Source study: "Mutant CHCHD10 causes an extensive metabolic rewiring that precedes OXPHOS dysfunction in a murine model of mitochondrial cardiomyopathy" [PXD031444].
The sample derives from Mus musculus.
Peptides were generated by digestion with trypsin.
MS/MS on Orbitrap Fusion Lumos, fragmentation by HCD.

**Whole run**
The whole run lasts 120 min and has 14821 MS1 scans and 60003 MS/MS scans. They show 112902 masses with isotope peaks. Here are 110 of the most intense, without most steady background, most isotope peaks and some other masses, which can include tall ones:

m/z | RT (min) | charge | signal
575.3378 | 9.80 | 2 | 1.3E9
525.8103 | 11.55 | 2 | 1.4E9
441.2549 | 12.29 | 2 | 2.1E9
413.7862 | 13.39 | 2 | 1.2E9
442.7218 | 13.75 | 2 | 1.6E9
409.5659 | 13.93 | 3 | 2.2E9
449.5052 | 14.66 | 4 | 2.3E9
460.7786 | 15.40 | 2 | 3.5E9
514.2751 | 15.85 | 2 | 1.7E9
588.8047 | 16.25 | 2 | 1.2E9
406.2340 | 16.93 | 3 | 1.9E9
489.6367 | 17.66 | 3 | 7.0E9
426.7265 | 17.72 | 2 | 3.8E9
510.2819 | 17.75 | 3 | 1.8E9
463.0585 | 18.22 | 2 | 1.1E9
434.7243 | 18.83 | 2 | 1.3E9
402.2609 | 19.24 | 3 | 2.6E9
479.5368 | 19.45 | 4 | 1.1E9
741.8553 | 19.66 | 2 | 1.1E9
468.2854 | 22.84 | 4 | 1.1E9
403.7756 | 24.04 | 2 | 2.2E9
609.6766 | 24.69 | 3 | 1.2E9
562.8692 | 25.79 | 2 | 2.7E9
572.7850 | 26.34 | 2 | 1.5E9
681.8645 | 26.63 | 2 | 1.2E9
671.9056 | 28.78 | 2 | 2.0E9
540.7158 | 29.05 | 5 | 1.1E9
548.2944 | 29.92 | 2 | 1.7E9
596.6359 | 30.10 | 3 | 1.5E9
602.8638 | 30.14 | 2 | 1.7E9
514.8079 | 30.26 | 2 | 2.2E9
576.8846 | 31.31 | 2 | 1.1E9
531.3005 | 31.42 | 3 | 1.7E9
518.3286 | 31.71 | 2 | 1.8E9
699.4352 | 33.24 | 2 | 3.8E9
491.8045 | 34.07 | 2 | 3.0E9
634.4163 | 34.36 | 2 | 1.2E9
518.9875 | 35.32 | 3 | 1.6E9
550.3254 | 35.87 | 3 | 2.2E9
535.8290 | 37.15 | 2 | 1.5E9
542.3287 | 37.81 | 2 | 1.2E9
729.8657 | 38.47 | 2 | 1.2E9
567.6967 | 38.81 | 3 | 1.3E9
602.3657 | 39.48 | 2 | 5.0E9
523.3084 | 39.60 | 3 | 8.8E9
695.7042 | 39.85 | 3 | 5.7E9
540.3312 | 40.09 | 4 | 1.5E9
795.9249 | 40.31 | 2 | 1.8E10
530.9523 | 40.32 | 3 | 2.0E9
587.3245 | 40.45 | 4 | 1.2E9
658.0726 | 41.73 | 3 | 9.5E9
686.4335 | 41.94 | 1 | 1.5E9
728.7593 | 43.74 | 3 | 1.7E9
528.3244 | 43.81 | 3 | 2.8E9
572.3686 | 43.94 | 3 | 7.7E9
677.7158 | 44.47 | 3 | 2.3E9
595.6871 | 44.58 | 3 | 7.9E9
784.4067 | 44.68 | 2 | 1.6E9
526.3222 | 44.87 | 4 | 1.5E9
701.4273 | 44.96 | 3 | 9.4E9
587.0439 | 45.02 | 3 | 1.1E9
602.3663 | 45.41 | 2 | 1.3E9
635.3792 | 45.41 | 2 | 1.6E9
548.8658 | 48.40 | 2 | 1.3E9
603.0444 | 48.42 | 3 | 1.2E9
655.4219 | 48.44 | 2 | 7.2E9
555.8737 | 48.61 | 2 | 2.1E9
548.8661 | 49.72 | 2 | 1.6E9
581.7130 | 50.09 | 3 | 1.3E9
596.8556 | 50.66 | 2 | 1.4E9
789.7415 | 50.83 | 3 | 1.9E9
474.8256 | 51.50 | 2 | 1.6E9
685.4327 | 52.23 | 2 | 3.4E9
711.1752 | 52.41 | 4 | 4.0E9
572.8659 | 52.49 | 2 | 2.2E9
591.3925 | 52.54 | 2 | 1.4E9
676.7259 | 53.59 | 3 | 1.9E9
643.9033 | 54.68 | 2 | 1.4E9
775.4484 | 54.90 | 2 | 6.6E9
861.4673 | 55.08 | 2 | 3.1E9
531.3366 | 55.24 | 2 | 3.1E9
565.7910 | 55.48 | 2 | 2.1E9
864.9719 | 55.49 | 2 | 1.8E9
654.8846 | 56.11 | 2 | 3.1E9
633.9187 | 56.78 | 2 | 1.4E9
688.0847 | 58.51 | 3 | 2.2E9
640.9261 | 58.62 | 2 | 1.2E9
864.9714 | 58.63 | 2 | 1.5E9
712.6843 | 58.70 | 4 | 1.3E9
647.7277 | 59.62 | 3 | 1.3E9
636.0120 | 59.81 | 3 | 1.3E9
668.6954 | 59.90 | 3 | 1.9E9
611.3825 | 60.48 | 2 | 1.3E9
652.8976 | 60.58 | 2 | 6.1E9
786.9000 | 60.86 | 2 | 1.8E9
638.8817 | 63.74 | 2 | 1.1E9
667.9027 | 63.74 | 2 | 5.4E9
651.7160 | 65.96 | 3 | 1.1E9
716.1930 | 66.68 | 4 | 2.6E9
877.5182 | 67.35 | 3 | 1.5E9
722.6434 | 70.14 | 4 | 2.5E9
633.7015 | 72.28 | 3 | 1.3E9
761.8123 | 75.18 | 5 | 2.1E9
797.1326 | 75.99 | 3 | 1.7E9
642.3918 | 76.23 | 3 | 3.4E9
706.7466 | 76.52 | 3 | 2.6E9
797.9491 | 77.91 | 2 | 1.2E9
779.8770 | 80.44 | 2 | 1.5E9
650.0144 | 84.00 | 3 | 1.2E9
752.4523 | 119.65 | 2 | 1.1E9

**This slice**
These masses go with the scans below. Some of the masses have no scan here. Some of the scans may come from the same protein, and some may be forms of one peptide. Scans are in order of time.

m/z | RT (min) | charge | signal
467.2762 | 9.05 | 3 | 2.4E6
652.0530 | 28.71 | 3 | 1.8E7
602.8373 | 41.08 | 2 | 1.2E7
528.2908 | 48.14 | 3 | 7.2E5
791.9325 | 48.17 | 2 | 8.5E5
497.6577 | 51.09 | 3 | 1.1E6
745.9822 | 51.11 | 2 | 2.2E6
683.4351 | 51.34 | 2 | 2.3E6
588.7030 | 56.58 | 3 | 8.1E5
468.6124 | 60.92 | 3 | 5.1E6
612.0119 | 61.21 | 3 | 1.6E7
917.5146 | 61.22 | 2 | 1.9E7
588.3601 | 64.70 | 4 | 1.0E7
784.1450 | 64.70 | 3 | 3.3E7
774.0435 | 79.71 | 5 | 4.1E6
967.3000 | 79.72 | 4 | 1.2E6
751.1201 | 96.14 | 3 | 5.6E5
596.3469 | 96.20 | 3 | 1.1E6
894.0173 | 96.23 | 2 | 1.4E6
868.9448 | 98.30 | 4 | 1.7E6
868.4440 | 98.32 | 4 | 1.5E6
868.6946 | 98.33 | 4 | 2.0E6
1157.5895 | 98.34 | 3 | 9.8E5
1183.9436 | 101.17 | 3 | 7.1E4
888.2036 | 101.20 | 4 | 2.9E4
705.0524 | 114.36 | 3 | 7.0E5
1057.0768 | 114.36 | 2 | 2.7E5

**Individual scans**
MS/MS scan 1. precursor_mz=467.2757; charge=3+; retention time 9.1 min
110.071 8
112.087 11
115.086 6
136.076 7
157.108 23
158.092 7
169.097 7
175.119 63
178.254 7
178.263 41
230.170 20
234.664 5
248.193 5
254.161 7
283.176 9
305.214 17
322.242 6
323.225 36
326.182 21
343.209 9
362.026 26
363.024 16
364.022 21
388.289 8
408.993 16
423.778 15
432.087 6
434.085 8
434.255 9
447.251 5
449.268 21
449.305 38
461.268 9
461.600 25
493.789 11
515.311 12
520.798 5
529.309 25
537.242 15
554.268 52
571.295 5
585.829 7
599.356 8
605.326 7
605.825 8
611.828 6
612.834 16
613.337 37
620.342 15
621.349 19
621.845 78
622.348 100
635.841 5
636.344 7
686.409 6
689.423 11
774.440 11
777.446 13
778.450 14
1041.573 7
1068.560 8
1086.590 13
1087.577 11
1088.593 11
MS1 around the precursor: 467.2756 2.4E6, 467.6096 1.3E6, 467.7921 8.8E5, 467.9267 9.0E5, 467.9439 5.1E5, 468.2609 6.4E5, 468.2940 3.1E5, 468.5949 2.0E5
First choice: RPQGDK[TMTpro]APAR (prob. 0.99)
Protein: Dystroglycan 1 (Dag1, Q62165)
Assigned peaks: R-NH3 immonium 112.09, y_1-H2O 157.11, y_1-NH3 158.09, y_1 175.12, b_2 254.16, cleaved tag 305.21, y_3-NH3 326.18, y_3 343.21, y_5(2+) 423.78, precursor-H2O(3+) 461.27, precursor-NH3(3+) 461.60, b_6(2+) 493.79, b_7-NH3(2+) 520.80, b_7(2+) 529.31, b_5-NH3 537.24, b_5 554.27

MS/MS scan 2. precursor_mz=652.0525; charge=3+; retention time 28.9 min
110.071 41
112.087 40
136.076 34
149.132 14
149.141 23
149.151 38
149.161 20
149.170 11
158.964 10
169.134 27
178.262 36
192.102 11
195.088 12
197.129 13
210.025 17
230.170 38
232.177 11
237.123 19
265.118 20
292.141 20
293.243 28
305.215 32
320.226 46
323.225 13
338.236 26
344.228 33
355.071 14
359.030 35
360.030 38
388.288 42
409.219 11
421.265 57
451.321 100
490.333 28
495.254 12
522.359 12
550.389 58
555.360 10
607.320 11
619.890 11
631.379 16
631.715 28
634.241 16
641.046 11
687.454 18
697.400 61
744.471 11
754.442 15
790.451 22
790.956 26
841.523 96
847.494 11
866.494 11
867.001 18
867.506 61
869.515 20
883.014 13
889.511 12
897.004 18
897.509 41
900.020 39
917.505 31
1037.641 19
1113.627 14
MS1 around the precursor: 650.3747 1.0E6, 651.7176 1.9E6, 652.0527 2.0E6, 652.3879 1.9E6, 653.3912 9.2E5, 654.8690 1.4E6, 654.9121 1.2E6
First choice: YTYGK[TMTpro]PVPGHVK[TMTpro] (prob. 0.99)
Protein: Murinoglobulin-1 (Mug1, P28665)
Assigned peaks: H immonium 110.07, Y immonium 136.08, a_2 237.12, b_2 265.12, PGH internal 292.14, cleaved tag 305.22, y_3(2+) 344.23, y_5(2+) 421.27, y_1 451.32, y_2 550.39, y_3 687.45, y_4 744.47, TYGK[TMTpro] internal 754.44, y_5 841.52, a_5 889.51, b_5 917.51, y_7 1037.64, b_7 1113.63

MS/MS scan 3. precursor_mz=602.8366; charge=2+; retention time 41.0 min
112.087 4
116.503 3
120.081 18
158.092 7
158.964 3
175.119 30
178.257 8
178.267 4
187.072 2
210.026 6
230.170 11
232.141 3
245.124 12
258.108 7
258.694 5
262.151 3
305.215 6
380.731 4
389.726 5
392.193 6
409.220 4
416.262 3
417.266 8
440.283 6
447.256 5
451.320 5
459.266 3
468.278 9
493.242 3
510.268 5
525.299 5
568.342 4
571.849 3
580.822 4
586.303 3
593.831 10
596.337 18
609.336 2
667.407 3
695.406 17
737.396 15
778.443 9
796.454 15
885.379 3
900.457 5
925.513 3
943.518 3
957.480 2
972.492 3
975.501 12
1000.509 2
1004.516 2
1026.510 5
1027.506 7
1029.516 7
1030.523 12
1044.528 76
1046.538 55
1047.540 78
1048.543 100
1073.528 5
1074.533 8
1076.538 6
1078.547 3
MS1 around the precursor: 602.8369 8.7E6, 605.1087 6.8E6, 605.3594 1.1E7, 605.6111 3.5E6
First choice: [TMTpro]-YGAVTFSR (prob. 0.99)
Protein: Murinoglobulin-1 (Mug1, P28665) (or a close relative)
Assigned peaks: R-NH3 immonium 112.09, F immonium 120.08, y_1-NH3 158.09, y_1 175.12, y_2-NH3 245.12, y_2 262.15, cleaved tag 305.22, y_3-NH3 392.19, y_3 409.22, a_1 440.28, b_1 468.28, y_4-NH3 493.24, y_4 510.27, b_2 525.30, a_3 568.34, precursor-H2O(2+) 593.83, b_3 596.34, y_5 609.34, a_4 667.41, b_4 695.41, y_7 737.40, b_5-H2O 778.44, b_5 796.45, b_6-H2O 925.51, b_6 943.52

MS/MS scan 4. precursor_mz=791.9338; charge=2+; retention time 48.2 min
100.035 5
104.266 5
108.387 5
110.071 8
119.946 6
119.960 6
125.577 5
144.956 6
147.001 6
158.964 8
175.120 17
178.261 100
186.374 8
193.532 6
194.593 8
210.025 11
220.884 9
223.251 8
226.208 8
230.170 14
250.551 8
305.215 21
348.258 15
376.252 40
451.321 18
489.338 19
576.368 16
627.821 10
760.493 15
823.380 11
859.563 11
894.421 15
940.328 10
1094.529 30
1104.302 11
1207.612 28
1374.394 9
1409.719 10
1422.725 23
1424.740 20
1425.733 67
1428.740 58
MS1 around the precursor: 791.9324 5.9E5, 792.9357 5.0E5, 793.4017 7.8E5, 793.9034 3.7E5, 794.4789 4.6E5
First choice: [TMTpro]-ALSIAVTGSGSC[Carbamidomethyl]R (prob. 0.99)
Protein: Dystroglycan 1 (Dag1, Q62165)
Assigned peaks: y_1 175.12, cleaved tag 305.22, a_1 348.26, b_1 376.25, b_2 489.34, b_3 576.37, b_5 760.49, y_8 823.38, b_6 859.56, y_9 894.42, y_11 1094.53, y_12 1207.61

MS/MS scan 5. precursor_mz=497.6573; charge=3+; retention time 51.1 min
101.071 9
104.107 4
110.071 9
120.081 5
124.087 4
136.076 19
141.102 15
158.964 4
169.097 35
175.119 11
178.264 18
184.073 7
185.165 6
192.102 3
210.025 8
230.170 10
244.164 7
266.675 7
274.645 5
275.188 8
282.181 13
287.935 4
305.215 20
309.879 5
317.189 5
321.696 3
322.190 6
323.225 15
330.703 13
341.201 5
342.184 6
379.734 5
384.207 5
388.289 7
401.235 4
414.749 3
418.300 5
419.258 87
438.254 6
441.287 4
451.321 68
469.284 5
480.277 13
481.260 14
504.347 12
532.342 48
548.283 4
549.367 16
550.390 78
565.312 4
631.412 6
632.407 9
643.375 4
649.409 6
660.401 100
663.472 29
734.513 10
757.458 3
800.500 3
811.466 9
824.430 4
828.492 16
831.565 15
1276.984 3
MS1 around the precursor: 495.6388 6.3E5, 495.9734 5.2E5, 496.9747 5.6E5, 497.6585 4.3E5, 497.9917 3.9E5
First choice: [TMTpro]-NLQPAIVK[TMTpro] (prob. 0.99)
Protein: Murinoglobulin-1 (Mug1, P28665) (or a close relative)
Assigned peaks: Q immonium 101.07, PA-CO internal 141.10, PA internal 169.10, PAI internal 282.18, cleaved tag 305.22, b_1 419.26, y_1 451.32, a_2 504.35, b_2 532.34, y_2 550.39, a_3 632.41, b_3-NH3 643.38, b_3 660.40, y_3 663.47, y_4 734.51, b_4 757.46, a_5 800.50, b_5-NH3 811.47, b_5 828.49, y_5 831.57

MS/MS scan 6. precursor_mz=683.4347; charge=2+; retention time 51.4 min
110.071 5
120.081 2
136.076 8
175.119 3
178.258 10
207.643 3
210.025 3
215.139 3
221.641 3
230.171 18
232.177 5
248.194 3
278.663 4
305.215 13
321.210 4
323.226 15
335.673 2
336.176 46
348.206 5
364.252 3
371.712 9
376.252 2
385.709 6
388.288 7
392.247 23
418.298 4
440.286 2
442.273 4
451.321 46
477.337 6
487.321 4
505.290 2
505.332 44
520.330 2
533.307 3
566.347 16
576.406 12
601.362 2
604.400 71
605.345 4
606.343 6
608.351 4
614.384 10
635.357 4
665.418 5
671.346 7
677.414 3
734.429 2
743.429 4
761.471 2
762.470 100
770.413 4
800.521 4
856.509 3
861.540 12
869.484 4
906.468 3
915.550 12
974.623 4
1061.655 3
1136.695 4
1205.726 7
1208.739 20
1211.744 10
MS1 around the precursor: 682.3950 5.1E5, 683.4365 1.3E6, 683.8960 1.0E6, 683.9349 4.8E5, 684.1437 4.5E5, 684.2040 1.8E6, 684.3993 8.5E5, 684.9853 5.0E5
First choice: [TMTpro]-SLVPVDK[TMTpro] (prob. 0.99)
Protein: Component of Sp100-rs (Csprs, Q99388) (or a close relative)
Assigned peaks: cleaved tag 305.22, a_1 364.25, b_1 392.25, y_1 451.32, a_2 477.34, b_2-H2O 487.32, b_2 505.33, y_2 566.35, a_3 576.41, b_3 604.40, y_3 665.42, y_4 762.47, b_5 800.52, y_5 861.54, b_6 915.55, y_6 974.62

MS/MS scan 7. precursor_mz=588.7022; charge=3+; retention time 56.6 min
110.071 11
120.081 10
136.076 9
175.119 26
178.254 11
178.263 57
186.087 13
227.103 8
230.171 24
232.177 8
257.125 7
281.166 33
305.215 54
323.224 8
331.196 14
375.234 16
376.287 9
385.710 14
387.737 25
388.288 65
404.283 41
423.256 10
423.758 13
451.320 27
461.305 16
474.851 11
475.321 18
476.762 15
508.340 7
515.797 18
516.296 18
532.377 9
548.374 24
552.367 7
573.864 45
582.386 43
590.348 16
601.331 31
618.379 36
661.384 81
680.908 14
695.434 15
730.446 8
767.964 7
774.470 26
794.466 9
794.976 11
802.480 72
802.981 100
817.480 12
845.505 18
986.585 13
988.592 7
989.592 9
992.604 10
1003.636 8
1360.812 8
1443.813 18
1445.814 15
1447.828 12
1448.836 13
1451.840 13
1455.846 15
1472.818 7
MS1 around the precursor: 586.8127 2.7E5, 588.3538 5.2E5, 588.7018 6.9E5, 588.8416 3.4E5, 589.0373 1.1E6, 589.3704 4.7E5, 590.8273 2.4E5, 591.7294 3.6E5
First choice: [TMTpro]-VVDLK[TMTpro]PELSR (prob. 0.99)
Protein: A-kinase anchor protein 6 (Akap6, Q2VEB4)
Assigned peaks: y_1 175.12, cleaved tag 305.22, y_3 375.23, a_1 376.29, b_1 404.28, y_7(2+) 573.86, b_5(2+) 582.39, y_5 601.33, b_3 618.38, y_9(2+) 680.91, b_7(2+) 695.43, y_9 1360.81

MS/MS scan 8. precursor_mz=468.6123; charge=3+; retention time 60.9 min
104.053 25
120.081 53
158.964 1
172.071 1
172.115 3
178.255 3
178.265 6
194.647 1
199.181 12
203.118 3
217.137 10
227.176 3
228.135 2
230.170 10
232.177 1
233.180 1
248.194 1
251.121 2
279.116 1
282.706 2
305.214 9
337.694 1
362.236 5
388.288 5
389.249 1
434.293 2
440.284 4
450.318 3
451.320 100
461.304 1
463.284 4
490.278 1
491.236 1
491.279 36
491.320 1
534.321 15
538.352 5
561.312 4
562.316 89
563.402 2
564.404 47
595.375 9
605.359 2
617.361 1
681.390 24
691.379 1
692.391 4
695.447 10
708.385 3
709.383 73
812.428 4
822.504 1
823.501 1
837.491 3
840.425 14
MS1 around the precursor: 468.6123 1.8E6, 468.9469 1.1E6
First choice: [TMTpro]-GEAFMLK[TMTpro] (prob. 0.98)
Protein: Murinoglobulin-1 (Mug1, P28665) (or a close relative)
Assigned peaks: M immonium 104.05, F immonium 120.08, FM-CO internal 251.12, FM internal 279.12, y_2(2+) 282.71, cleaved tag 305.21, b_1 362.24, y_1-NH3 434.29, y_1 451.32, a_2 463.28, b_2 491.28, a_3 534.32, b_3 562.32, y_2 564.40, a_4 681.39, b_4-H2O 691.38, y_3 695.45, b_4 709.38, a_5 812.43, b_5 840.43

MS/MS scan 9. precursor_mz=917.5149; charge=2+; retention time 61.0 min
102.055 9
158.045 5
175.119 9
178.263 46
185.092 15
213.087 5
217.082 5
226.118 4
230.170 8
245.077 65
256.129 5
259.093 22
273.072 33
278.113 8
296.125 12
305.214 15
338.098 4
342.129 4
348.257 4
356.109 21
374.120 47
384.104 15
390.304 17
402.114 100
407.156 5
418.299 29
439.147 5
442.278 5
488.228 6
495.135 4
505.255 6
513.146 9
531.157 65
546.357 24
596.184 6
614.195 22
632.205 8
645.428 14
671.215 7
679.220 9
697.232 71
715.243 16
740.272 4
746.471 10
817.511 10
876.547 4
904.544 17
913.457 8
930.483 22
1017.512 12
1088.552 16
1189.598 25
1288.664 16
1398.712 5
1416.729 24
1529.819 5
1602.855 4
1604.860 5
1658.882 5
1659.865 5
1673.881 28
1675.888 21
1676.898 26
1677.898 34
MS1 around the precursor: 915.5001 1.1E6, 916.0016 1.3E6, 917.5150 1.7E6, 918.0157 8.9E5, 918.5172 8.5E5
First choice: [TMTpro]-LQVTASPQSLC[Carbamidomethyl]GLR (prob. 0.99)
Protein: Murinoglobulin-1 (Mug1, P28665) (or a close relative)
Assigned peaks: y_1 175.12, ASP internal 256.13, cleaved tag 305.21, a_1 390.30, b_1 418.30, y_4-NH3 488.23, y_4 505.26, b_2 546.36, b_3 645.43, b_4 746.47, b_5 817.51, a_6 876.55, b_6 904.54, y_8-NH3 913.46, y_8 930.48, y_9 1017.51, y_10 1088.55, y_11 1189.60, y_12 1288.66, y_13-H2O 1398.71, y_13 1416.73

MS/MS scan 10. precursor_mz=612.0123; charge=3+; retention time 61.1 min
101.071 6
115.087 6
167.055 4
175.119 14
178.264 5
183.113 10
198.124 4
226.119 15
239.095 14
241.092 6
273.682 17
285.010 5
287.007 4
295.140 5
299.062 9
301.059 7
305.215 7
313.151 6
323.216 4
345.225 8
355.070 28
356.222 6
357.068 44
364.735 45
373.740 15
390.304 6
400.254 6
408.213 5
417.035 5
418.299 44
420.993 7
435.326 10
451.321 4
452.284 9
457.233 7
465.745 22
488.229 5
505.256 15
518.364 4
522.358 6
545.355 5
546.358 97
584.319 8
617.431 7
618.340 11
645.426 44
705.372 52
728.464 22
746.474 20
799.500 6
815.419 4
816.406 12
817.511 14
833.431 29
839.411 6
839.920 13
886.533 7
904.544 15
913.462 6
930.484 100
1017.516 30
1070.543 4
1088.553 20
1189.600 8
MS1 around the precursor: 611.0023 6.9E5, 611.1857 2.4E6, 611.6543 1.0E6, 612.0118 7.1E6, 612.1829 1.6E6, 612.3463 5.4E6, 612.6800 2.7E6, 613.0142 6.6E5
Same neutral mass as scan 9, in a different charge state and at about the same time. Shared peaks include that scan's b_5, b_6, y_1, y_4, y_8, y_9, y_10 and y_11.
First choice: [TMTpro]-LQVTASPQSLC[Carbamidomethyl]GLR (prob. 0.99)
Protein: Murinoglobulin-1 (Mug1, P28665) (or a close relative)
Assigned peaks: Q immonium 101.07, y_1 175.12, PQ-CO internal 198.12, PQ internal 226.12, SPQ-H2O internal 295.14, cleaved tag 305.22, SPQ internal 313.15, y_3 345.23, a_1 390.30, y_7-H2O(2+) 408.21, b_1 418.30, y_8-NH3(2+) 457.23, y_8(2+) 465.75, y_4-NH3 488.23, y_4 505.26, a_2 518.36, b_2 546.36, a_3 617.43, y_5 618.34, b_3 645.43, y_6 705.37, b_4-H2O 728.46, b_4 746.47, b_5-H2O 799.50, y_7-H2O 815.42, y_7-NH3 816.41, b_5 817.51, y_7 833.43, b_6-H2O 886.53, b_6 904.54, y_8-NH3 913.46, y_8 930.48, y_9 1017.52, y_10-H2O 1070.54, y_10 1088.55, y_11 1189.60

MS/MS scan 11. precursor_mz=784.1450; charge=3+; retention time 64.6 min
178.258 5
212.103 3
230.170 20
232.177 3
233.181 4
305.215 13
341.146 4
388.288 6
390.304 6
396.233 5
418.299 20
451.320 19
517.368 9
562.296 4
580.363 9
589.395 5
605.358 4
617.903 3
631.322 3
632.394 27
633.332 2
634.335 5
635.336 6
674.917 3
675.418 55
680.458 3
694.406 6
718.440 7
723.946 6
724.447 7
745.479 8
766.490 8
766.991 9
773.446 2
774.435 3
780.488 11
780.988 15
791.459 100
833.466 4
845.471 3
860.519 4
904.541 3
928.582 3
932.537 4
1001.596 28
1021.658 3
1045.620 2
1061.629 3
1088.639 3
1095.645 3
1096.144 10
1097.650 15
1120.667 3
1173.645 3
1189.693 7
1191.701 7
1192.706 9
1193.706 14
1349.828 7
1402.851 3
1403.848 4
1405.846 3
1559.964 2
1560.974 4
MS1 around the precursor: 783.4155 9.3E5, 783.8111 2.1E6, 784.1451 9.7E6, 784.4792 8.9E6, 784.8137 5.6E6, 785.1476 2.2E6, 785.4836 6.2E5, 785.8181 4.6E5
First choice: [TMTpro]-LVDIK[TMTpro]GDPIPNEK[TMTpro] (prob. 0.99)
Protein: Murinoglobulin-1 (Mug1, P28665)
Assigned peaks: PN internal 212.10, cleaved tag 305.22, PNE internal 341.15, a_1 390.30, y_4(2+) 396.23, b_1 418.30, y_1 451.32, b_2 517.37, y_2 580.36, b_5(2+) 589.40, K[TMTpro]GD internal 605.36, b_6(2+) 617.90, b_3 632.39, b_7(2+) 675.42, y_3 694.41, DIK[TMTpro]G internal 718.44, b_8(2+) 723.95, b_8(2+) 13C 724.45, b_4 745.48, y_4-H2O 773.45, y_4-NH3 774.44, b_9(2+) 780.49, b_9(2+) 13C 780.99, y_4 791.46, y_5 904.54, y_6 1001.60, y_8 1173.65, b_7 1349.83, b_9 1559.96, b_9 13C 1560.97

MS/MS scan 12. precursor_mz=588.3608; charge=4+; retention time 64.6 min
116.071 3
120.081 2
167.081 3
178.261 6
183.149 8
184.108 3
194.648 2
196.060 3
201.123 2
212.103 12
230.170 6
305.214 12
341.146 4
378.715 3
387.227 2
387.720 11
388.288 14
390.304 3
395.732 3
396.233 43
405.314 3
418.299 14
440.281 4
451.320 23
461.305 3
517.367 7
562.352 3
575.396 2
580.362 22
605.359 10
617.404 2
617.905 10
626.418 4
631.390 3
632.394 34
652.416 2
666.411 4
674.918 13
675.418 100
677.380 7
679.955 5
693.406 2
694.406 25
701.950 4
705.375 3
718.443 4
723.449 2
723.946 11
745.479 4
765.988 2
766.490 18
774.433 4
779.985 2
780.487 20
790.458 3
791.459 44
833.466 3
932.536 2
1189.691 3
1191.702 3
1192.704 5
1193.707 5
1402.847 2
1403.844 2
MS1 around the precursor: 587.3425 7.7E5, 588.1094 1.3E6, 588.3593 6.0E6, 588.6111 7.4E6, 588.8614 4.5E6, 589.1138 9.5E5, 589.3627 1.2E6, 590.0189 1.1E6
Same neutral mass as scan 11, in a different charge state and at about the same time. Recurring here: that scan's b_7(2+), b_8(2+), b_9(2+), y_1, y_2, y_3, y_4 and y_4(2+).
First choice: [TMTpro]-LVDIK[TMTpro]GDPIPNEK[TMTpro] (prob. 0.99)
Protein: Murinoglobulin-1 (Mug1, P28665)
Assigned peaks: PN-CO internal 184.11, PN internal 212.10, cleaved tag 305.21, PNE internal 341.15, y_4-H2O(2+) 387.23, y_4-NH3(2+) 387.72, a_1 390.30, y_4(2+) 396.23, b_1 418.30, y_1 451.32, b_2 517.37, y_2-H2O 562.35, y_2 580.36, K[TMTpro]GD internal 605.36, b_6(2+) 617.91, b_3 632.39, b_7-H2O(2+) 666.41, b_7(2+) 675.42, y_3-NH3 677.38, y_3 694.41, DIK[TMTpro]G internal 718.44, b_8(2+) 723.95, b_4 745.48, y_4-NH3 774.43, b_9(2+) 780.49, y_4 791.46

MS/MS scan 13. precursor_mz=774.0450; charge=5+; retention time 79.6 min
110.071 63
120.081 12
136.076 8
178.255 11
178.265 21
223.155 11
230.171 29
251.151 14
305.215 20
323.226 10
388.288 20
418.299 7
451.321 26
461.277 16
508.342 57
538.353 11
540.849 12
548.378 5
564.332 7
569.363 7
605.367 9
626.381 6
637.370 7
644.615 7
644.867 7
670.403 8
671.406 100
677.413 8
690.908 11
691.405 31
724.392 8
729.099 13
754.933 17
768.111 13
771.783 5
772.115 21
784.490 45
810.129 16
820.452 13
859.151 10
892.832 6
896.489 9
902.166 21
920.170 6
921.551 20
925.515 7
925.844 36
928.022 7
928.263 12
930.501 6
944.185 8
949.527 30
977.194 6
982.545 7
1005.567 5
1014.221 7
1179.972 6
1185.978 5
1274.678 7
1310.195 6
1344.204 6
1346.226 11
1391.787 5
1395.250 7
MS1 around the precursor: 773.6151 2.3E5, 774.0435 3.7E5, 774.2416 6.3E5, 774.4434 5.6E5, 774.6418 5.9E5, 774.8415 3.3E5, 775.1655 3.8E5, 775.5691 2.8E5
First choice: [TMTpro]-LK[TMTpro]TEGNEQMK[TMTpro]LENFEAAVHLYGK[TMTpro] (prob. 0.90)
Protein: Small glutamine-rich tetratricopeptide repeat-containing protein alpha (Sgta, Q8BJU0)
Assigned peaks: H immonium 110.07, F immonium 120.08, Y immonium 136.08, HL-CO internal 223.16, HL internal 251.15, cleaved tag 305.22, b_1 418.30, y_1 451.32, y_5(2+) 461.28, y_2 508.34, b_4(2+) 540.85, b_5(2+) 569.36, b_6(2+) 626.38, y_9-H2O(2+) 637.37, y_3 671.41, b_7(2+) 690.91, b_10(3+) 691.41, b_11(3+) 729.10, b_8(2+) 754.93, b_12(3+) 772.12, y_4 784.49, b_13(3+) 810.13, b_9(2+) 820.45, b_14(3+) 859.15, b_15(3+) 902.17, y_5 921.55, b_16(3+) 925.84, b_17(3+) 949.53, b_18(3+) 982.55

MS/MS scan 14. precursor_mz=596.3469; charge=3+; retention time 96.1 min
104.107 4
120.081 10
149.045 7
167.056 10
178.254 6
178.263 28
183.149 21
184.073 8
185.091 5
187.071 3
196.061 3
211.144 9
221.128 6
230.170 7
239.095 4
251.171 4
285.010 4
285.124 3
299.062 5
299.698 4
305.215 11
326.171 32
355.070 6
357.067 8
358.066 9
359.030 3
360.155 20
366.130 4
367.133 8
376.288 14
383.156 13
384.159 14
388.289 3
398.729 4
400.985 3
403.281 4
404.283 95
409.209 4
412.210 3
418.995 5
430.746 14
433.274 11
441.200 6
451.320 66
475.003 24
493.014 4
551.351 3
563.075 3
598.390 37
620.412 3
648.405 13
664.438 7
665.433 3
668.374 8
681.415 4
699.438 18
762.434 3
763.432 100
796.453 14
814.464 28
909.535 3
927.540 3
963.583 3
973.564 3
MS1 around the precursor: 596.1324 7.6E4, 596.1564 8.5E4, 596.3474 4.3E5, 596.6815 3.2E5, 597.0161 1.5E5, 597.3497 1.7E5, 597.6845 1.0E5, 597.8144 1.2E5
First choice: [TMTpro]-VPFDPLDTFK[TMTpro] (prob. 0.99)
Protein: Serine protease inhibitor A3N (Serpina3n, Q91WP6)
Assigned peaks: F immonium 120.08, PL-CO internal 183.15, PL internal 211.14, y_2(2+) 299.70, cleaved tag 305.22, DPL internal 326.17, PFD internal 360.16, a_1 376.29, y_4-H2O(2+) 398.73, b_1 404.28, DPLD internal 441.20, y_1 451.32, y_2 598.39, a_3 620.41, b_3 648.41, y_3 699.44, b_4 763.43, y_4-H2O 796.45, y_4 814.46, y_5-H2O 909.54, y_5 927.54, b_6 973.56

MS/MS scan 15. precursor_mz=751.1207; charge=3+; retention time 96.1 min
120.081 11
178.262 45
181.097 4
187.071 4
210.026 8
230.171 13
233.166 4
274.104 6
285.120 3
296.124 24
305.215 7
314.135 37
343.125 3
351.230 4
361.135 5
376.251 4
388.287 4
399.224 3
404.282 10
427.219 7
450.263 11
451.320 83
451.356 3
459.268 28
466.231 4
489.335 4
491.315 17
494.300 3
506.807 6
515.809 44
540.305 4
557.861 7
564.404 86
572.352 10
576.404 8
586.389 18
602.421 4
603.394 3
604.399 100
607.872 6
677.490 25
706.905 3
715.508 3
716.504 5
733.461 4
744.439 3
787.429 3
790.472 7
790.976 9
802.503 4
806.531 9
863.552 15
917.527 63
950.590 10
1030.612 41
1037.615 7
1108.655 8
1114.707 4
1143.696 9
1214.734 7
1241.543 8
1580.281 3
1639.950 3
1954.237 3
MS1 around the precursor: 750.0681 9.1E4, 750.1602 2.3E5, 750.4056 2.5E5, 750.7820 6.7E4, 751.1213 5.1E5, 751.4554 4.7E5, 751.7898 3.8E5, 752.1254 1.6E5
First choice: [TMTpro]-VSIPTDLIASSGEIIK[TMTpro] (prob. 0.99)
Protein: Dystroglycan 1 (Dag1, Q62165)
Assigned peaks: GE internal 187.07, SGE internal 274.10, PTD-H2O internal 296.12, cleaved tag 305.22, PTD internal 314.14, SSGE internal 361.14, SIPT internal 399.22, b_1 404.28, IPTD internal 427.22, y_1 451.32, b_2 491.32, PTDLI internal 540.31, y_2 564.40, a_3 576.40, b_3-H2O 586.39, b_3 604.40, y_3 677.49, b_5 802.50, y_4 806.53, y_5 863.55, b_6 917.53, y_6 950.59, b_7 1030.61, y_7 1037.62, y_8 1108.66, b_8 1143.70, b_9 1214.73

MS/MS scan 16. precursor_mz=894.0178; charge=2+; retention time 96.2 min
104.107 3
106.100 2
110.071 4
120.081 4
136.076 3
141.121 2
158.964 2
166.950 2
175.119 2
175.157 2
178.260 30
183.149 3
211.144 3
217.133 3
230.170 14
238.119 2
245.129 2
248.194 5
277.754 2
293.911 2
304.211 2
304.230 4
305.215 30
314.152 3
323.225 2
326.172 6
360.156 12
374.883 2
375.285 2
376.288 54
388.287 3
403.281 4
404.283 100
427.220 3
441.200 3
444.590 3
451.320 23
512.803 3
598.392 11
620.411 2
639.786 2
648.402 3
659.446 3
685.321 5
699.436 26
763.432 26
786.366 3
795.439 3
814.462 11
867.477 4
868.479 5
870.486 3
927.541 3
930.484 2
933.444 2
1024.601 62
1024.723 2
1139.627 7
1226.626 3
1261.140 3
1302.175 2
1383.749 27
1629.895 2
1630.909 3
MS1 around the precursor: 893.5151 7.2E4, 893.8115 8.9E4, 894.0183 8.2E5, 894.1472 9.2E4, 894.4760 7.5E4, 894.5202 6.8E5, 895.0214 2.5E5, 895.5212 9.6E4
Same neutral mass as scan 14, in a different charge state and at about the same time. Shared peaks include that scan's b_1, b_3, b_4, y_1, y_2, y_3, y_4 and y_5.
First choice: [TMTpro]-VPFDPLDTFK[TMTpro] (prob. 0.99)
Protein: Serine protease inhibitor A3N (Serpina3n, Q91WP6)
Assigned peaks: F immonium 120.08, PL-CO internal 183.15, PL internal 211.14, PF-CO internal 217.13, PF internal 245.13, cleaved tag 305.22, DPL internal 326.17, PFD internal 360.16, a_1 376.29, b_1 404.28, PLDT internal 427.22, DPLD internal 441.20, y_1 451.32, y_6(2+) 512.80, y_2 598.39, a_3 620.41, b_3 648.40, PFDPLD internal 685.32, y_3 699.44, b_4 763.43, y_4 814.46, y_5 927.54, y_6 1024.60, y_7 1139.63, y_9 1383.75

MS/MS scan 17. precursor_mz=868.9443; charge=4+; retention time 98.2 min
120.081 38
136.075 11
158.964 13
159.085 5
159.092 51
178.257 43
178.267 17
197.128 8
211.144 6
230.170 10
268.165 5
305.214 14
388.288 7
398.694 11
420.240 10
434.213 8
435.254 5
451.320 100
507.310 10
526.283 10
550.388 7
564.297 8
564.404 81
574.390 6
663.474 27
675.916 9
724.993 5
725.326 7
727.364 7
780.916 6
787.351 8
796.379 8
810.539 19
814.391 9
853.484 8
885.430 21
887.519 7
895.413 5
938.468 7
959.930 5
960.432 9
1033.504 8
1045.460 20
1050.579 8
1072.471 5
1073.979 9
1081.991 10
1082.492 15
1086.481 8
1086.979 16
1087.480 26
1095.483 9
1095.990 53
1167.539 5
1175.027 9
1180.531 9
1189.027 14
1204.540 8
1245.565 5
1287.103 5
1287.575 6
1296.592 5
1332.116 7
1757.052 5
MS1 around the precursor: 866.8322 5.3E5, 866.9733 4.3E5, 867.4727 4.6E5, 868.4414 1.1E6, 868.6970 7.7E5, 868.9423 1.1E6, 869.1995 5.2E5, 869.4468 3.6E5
First choice: [TMTpro]-DGSYSAFGDQN[Deamidated]GEREGNTWLTAFVLK[TMTpro] via the M+1 peak (prob. 0.80)
Protein: Murinoglobulin-1 (Mug1, P28665) (or a close relative), if the peptide is right
Assigned peaks: F immonium 120.08, Y immonium 136.08, W immonium 159.09, cleaved tag 305.21, b_1 420.24, y_1 451.32, b_3 564.30, y_2 564.40, y_3 663.47, b_4 727.36, b_5-H2O 796.38, y_4 810.54, b_5 814.39, b_6 885.43, b_14(2+) 895.41, b_15(2+) 959.93, b_15(2+) 13C 960.43, b_17(2+) 1045.46, b_18-H2O(2+) 1086.98, b_18-NH3(2+) 1087.48, b_18(2+) 1095.99, b_19(2+) 1189.03, b_9 1204.54, b_20(2+) 1245.57, b_21-H2O(2+) 1287.10, b_21-NH3(2+) 1287.58

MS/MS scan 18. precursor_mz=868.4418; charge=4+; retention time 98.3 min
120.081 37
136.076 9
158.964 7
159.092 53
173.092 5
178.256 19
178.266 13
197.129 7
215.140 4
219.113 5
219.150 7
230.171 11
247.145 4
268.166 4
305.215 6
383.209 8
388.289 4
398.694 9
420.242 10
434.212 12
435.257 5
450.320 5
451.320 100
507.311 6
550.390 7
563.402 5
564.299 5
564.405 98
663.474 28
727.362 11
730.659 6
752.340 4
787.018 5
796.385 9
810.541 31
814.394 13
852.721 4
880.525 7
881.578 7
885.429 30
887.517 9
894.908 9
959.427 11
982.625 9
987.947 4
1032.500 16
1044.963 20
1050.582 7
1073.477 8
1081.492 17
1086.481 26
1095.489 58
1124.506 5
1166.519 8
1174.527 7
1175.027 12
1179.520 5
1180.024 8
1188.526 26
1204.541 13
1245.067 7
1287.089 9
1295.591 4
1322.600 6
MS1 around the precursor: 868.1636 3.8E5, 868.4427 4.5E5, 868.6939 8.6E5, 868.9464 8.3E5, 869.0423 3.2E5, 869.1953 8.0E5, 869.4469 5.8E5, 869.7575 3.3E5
First choice: [TMTpro]-DGSYSAFGDQNGEREGNTWLTAFVLK[TMTpro] (prob. 0.99)
Protein: Murinoglobulin-1 (Mug1, P28665) (or a close relative)
Assigned peaks: F immonium 120.08, Y immonium 136.08, W immonium 159.09, TA internal 173.09, LT-H2O internal 197.13, LT internal 215.14, AF internal 219.11, FV-CO internal 219.15, FV internal 247.15, cleaved tag 305.22, b_1 420.24, y_1 451.32, b_3 564.30, y_2 564.41, y_3 663.47, b_4 727.36, b_5-H2O 796.39, y_4 810.54, b_5 814.39, y_5 881.58, b_6 885.43, b_14(2+) 894.91, b_15(2+) 959.43, y_6 982.63, b_16(2+) 987.95, b_7 1032.50, b_17(2+) 1044.96, b_18-H2O(2+) 1086.48, b_18(2+) 1095.49, b_19-H2O(2+) 1179.52, b_19-NH3(2+) 1180.02, b_19(2+) 1188.53, b_9 1204.54, b_20(2+) 1245.07, b_21-NH3(2+) 1287.09, b_21(2+) 1295.59, b_22-NH3(2+) 1322.60

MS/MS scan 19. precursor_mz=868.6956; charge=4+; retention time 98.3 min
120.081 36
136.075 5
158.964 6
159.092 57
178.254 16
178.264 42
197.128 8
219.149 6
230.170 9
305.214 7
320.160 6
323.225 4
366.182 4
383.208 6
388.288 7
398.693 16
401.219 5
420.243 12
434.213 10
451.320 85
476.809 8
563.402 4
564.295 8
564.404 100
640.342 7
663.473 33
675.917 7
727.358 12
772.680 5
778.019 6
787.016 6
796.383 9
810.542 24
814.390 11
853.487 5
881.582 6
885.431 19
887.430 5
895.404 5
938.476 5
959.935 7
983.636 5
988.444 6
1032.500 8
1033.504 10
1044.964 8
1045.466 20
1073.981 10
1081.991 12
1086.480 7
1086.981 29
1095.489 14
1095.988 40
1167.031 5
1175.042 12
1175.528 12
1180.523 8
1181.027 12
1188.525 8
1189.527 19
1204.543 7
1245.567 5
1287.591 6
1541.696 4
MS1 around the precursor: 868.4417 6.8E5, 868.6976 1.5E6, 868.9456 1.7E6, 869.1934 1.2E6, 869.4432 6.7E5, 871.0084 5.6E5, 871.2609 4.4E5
First choice: [TMTpro]-DGSYSAFGDQNGEREGNTWLTAFVLK[TMTpro] via the M+1 peak (prob. 0.50) or [TMTpro]-DGSYSAFGDQN[Deamidated]GEREGNTWLTAFVLK[TMTpro] (prob. 0.35)
Protein: Murinoglobulin-1 (Mug1, P28665) (or a close relative)
Assigned peaks (top candidate): F immonium 120.08, Y immonium 136.08, W immonium 159.09, cleaved tag 305.21, TAF internal 320.16, TWL-H2O internal 383.21, TWL internal 401.22, b_1 420.24, y_1 451.32, b_3 564.30, y_2 564.40, y_3 663.47, b_4 727.36, b_5-H2O 796.38, y_4 810.54, b_5 814.39, y_5 881.58, b_6 885.43, b_7 1032.50, b_7 13C 1033.50, b_17(2+) 1044.96, b_17(2+) 13C 1045.47, b_18-H2O(2+) 1086.48, b_18-NH3(2+) 1086.98, b_18(2+) 1095.49, b_18(2+) 13C 1095.99, b_19(2+) 1188.53, b_9 1204.54

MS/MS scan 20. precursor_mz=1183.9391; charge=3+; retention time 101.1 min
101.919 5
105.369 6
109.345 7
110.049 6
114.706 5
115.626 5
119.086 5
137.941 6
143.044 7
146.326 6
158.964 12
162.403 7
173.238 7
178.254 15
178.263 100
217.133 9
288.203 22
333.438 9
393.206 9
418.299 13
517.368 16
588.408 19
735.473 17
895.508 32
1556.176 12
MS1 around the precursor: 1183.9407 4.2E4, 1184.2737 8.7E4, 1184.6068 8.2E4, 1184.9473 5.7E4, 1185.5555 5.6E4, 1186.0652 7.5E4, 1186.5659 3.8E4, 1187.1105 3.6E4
First choice: [TMTpro]-LVAFC[Carbamidomethyl]PFSSSQVALENANAVSEGVVHEDLR (prob. 0.60)
Protein: Nucleolar protein 56 (Nop56, Q9D6Z1), if the peptide is right
Assigned peaks: y_2 288.20, b_1 418.30, b_2 517.37, b_3 588.41, b_4 735.47, b_5 895.51

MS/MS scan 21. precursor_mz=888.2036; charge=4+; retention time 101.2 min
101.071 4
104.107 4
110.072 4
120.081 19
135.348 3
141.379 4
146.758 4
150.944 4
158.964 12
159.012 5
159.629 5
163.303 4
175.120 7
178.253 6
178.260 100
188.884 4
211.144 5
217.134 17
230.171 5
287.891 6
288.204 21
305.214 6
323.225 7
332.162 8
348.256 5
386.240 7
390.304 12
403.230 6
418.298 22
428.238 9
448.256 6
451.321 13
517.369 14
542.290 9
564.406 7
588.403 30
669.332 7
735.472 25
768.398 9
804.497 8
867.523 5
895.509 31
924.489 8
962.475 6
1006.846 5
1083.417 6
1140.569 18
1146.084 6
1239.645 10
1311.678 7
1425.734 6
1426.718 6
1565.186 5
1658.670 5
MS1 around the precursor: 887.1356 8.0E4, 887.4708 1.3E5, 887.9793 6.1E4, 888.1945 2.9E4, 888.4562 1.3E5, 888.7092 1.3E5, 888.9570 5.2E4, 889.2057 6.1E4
First choice: [TMTpro]-LVAFC[Carbamidomethyl]PFSSSQVALENANAVSEGVVHEDLR (prob. 0.90)
Protein: Nucleolar protein 56 (Nop56, Q9D6Z1)
Assigned peaks: Q immonium 101.07, H immonium 110.07, F immonium 120.08, y_1 175.12, y_2 288.20, cleaved tag 305.21, PFS internal 332.16, a_1 390.30, y_3 403.23, b_1 418.30, b_2 517.37, b_3 588.40, y_5 669.33, b_4 735.47, y_6 768.40, b_5 895.51, y_8 924.49, y_10 1140.57, y_11 1239.65

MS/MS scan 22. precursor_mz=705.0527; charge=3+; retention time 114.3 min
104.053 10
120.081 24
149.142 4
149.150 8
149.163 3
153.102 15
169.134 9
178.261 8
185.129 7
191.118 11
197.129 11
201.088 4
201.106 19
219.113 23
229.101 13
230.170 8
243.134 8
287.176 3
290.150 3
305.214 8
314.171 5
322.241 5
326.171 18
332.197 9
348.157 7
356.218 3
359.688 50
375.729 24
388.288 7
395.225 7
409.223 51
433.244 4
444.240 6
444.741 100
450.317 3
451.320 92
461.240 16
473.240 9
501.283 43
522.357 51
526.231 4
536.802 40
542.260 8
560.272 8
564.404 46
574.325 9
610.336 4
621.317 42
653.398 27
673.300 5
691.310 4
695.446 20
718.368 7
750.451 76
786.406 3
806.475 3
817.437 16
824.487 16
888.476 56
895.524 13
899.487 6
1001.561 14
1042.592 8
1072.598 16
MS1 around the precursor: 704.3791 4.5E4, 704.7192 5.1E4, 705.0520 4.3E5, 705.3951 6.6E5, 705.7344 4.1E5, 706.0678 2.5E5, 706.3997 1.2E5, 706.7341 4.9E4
First choice: FALEIPVEFSMVPMAK[TMTpro] (prob. 0.99)
Protein: Murinoglobulin-1 (Mug1, P28665)
Assigned peaks: M immonium 104.05, F immonium 120.08, a_2 191.12, b_2 219.11, cleaved tag 305.21, ALE internal 314.17, PVE internal 326.17, b_3 332.20, LEI internal 356.22, y_4(2+) 375.73, a_4 433.24, y_1 451.32, b_4 461.24, PVEF internal 473.24, y_2 522.36, PVEFS internal 560.27, b_5 574.33, y_3 653.40, PVEFSM internal 691.31, y_4 750.45, b_8 899.49

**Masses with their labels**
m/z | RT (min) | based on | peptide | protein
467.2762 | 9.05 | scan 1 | RPQGDK[TMTpro]APAR | Dag1
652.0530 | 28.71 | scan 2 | YTYGK[TMTpro]PVPGHVK[TMTpro] | Mug1
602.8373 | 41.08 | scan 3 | [TMTpro]-YGAVTFSR | Mug1 (or a close relative)
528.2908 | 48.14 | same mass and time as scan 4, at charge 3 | [TMTpro]-ALSIAVTGSGSC[Carbamidomethyl]R | Dag1
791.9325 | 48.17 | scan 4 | [TMTpro]-ALSIAVTGSGSC[Carbamidomethyl]R | Dag1
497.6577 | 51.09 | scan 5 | [TMTpro]-NLQPAIVK[TMTpro] | Mug1 (or a close relative)
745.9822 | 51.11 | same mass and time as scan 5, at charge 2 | [TMTpro]-NLQPAIVK[TMTpro] | Mug1 (or a close relative)
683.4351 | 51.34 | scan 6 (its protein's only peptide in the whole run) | [TMTpro]-SLVPVDK[TMTpro] | Csprs (or a close relative) (rests on one peptide)
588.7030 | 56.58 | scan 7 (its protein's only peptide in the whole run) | [TMTpro]-VVDLK[TMTpro]PELSR | Akap6 (rests on one peptide)
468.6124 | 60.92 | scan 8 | [TMTpro]-GEAFMLK[TMTpro] | Mug1 (or a close relative)
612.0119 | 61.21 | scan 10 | [TMTpro]-LQVTASPQSLC[Carbamidomethyl]GLR | Mug1 (or a close relative)
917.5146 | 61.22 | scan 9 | [TMTpro]-LQVTASPQSLC[Carbamidomethyl]GLR | Mug1 (or a close relative)
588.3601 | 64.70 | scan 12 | [TMTpro]-LVDIK[TMTpro]GDPIPNEK[TMTpro] | Mug1
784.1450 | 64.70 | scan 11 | [TMTpro]-LVDIK[TMTpro]GDPIPNEK[TMTpro] | Mug1
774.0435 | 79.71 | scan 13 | [TMTpro]-LK[TMTpro]TEGNEQMK[TMTpro]LENFEAAVHLYGK[TMTpro] | Sgta
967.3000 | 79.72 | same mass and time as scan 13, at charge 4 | [TMTpro]-LK[TMTpro]TEGNEQMK[TMTpro]LENFEAAVHLYGK[TMTpro] | Sgta
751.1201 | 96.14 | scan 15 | [TMTpro]-VSIPTDLIASSGEIIK[TMTpro] | Dag1
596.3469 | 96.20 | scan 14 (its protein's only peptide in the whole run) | [TMTpro]-VPFDPLDTFK[TMTpro] | Serpina3n (rests on one peptide)
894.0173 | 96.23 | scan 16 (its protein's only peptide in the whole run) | [TMTpro]-VPFDPLDTFK[TMTpro] | Serpina3n (rests on one peptide)
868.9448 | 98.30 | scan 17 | [TMTpro]-DGSYSAFGDQN[Deamidated]GEREGNTWLTAFVLK[TMTpro] via the M+1 peak (uncertain) | Mug1 (or a close relative), if the peptide is right
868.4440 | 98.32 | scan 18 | [TMTpro]-DGSYSAFGDQNGEREGNTWLTAFVLK[TMTpro] | Mug1 (or a close relative)
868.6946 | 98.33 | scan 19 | [TMTpro]-DGSYSAFGDQNGEREGNTWLTAFVLK[TMTpro] via the M+1 peak (modification uncertain) | Mug1 (or a close relative)
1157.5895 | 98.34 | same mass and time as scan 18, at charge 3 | [TMTpro]-DGSYSAFGDQNGEREGNTWLTAFVLK[TMTpro] | Mug1 (or a close relative)
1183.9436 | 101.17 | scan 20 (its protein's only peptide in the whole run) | [TMTpro]-LVAFC[Carbamidomethyl]PFSSSQVALENANAVSEGVVHEDLR (uncertain) | Nop56, if the peptide is right (rests on one peptide)
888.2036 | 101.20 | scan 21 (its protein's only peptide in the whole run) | [TMTpro]-LVAFC[Carbamidomethyl]PFSSSQVALENANAVSEGVVHEDLR | Nop56 (rests on one peptide)
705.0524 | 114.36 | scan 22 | FALEIPVEFSMVPMAK[TMTpro] | Mug1
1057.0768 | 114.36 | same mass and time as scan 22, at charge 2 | FALEIPVEFSMVPMAK[TMTpro] | Mug1

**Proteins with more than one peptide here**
- Scans 1, 4 and 15: 3 peptides of Dystroglycan 1 (Dag1, Q62165). These scans cover residues 78-93, 596-605 and 700-712 of its 893 residues.
- Scans 2, 3, 5, 8, 9, 10, 11, 12, 18, 19 and 22: 8 peptides of Murinoglobulin-1 (Mug1, P28665). These scans cover residues 254-265, 361-373, 516-531, 577-590, 807-813, 1024-1049, 1266-1273 and 1443-1450 of its 1476 residues. 5 of the peptides could also come from a close relative. Scan 17 may belong here too.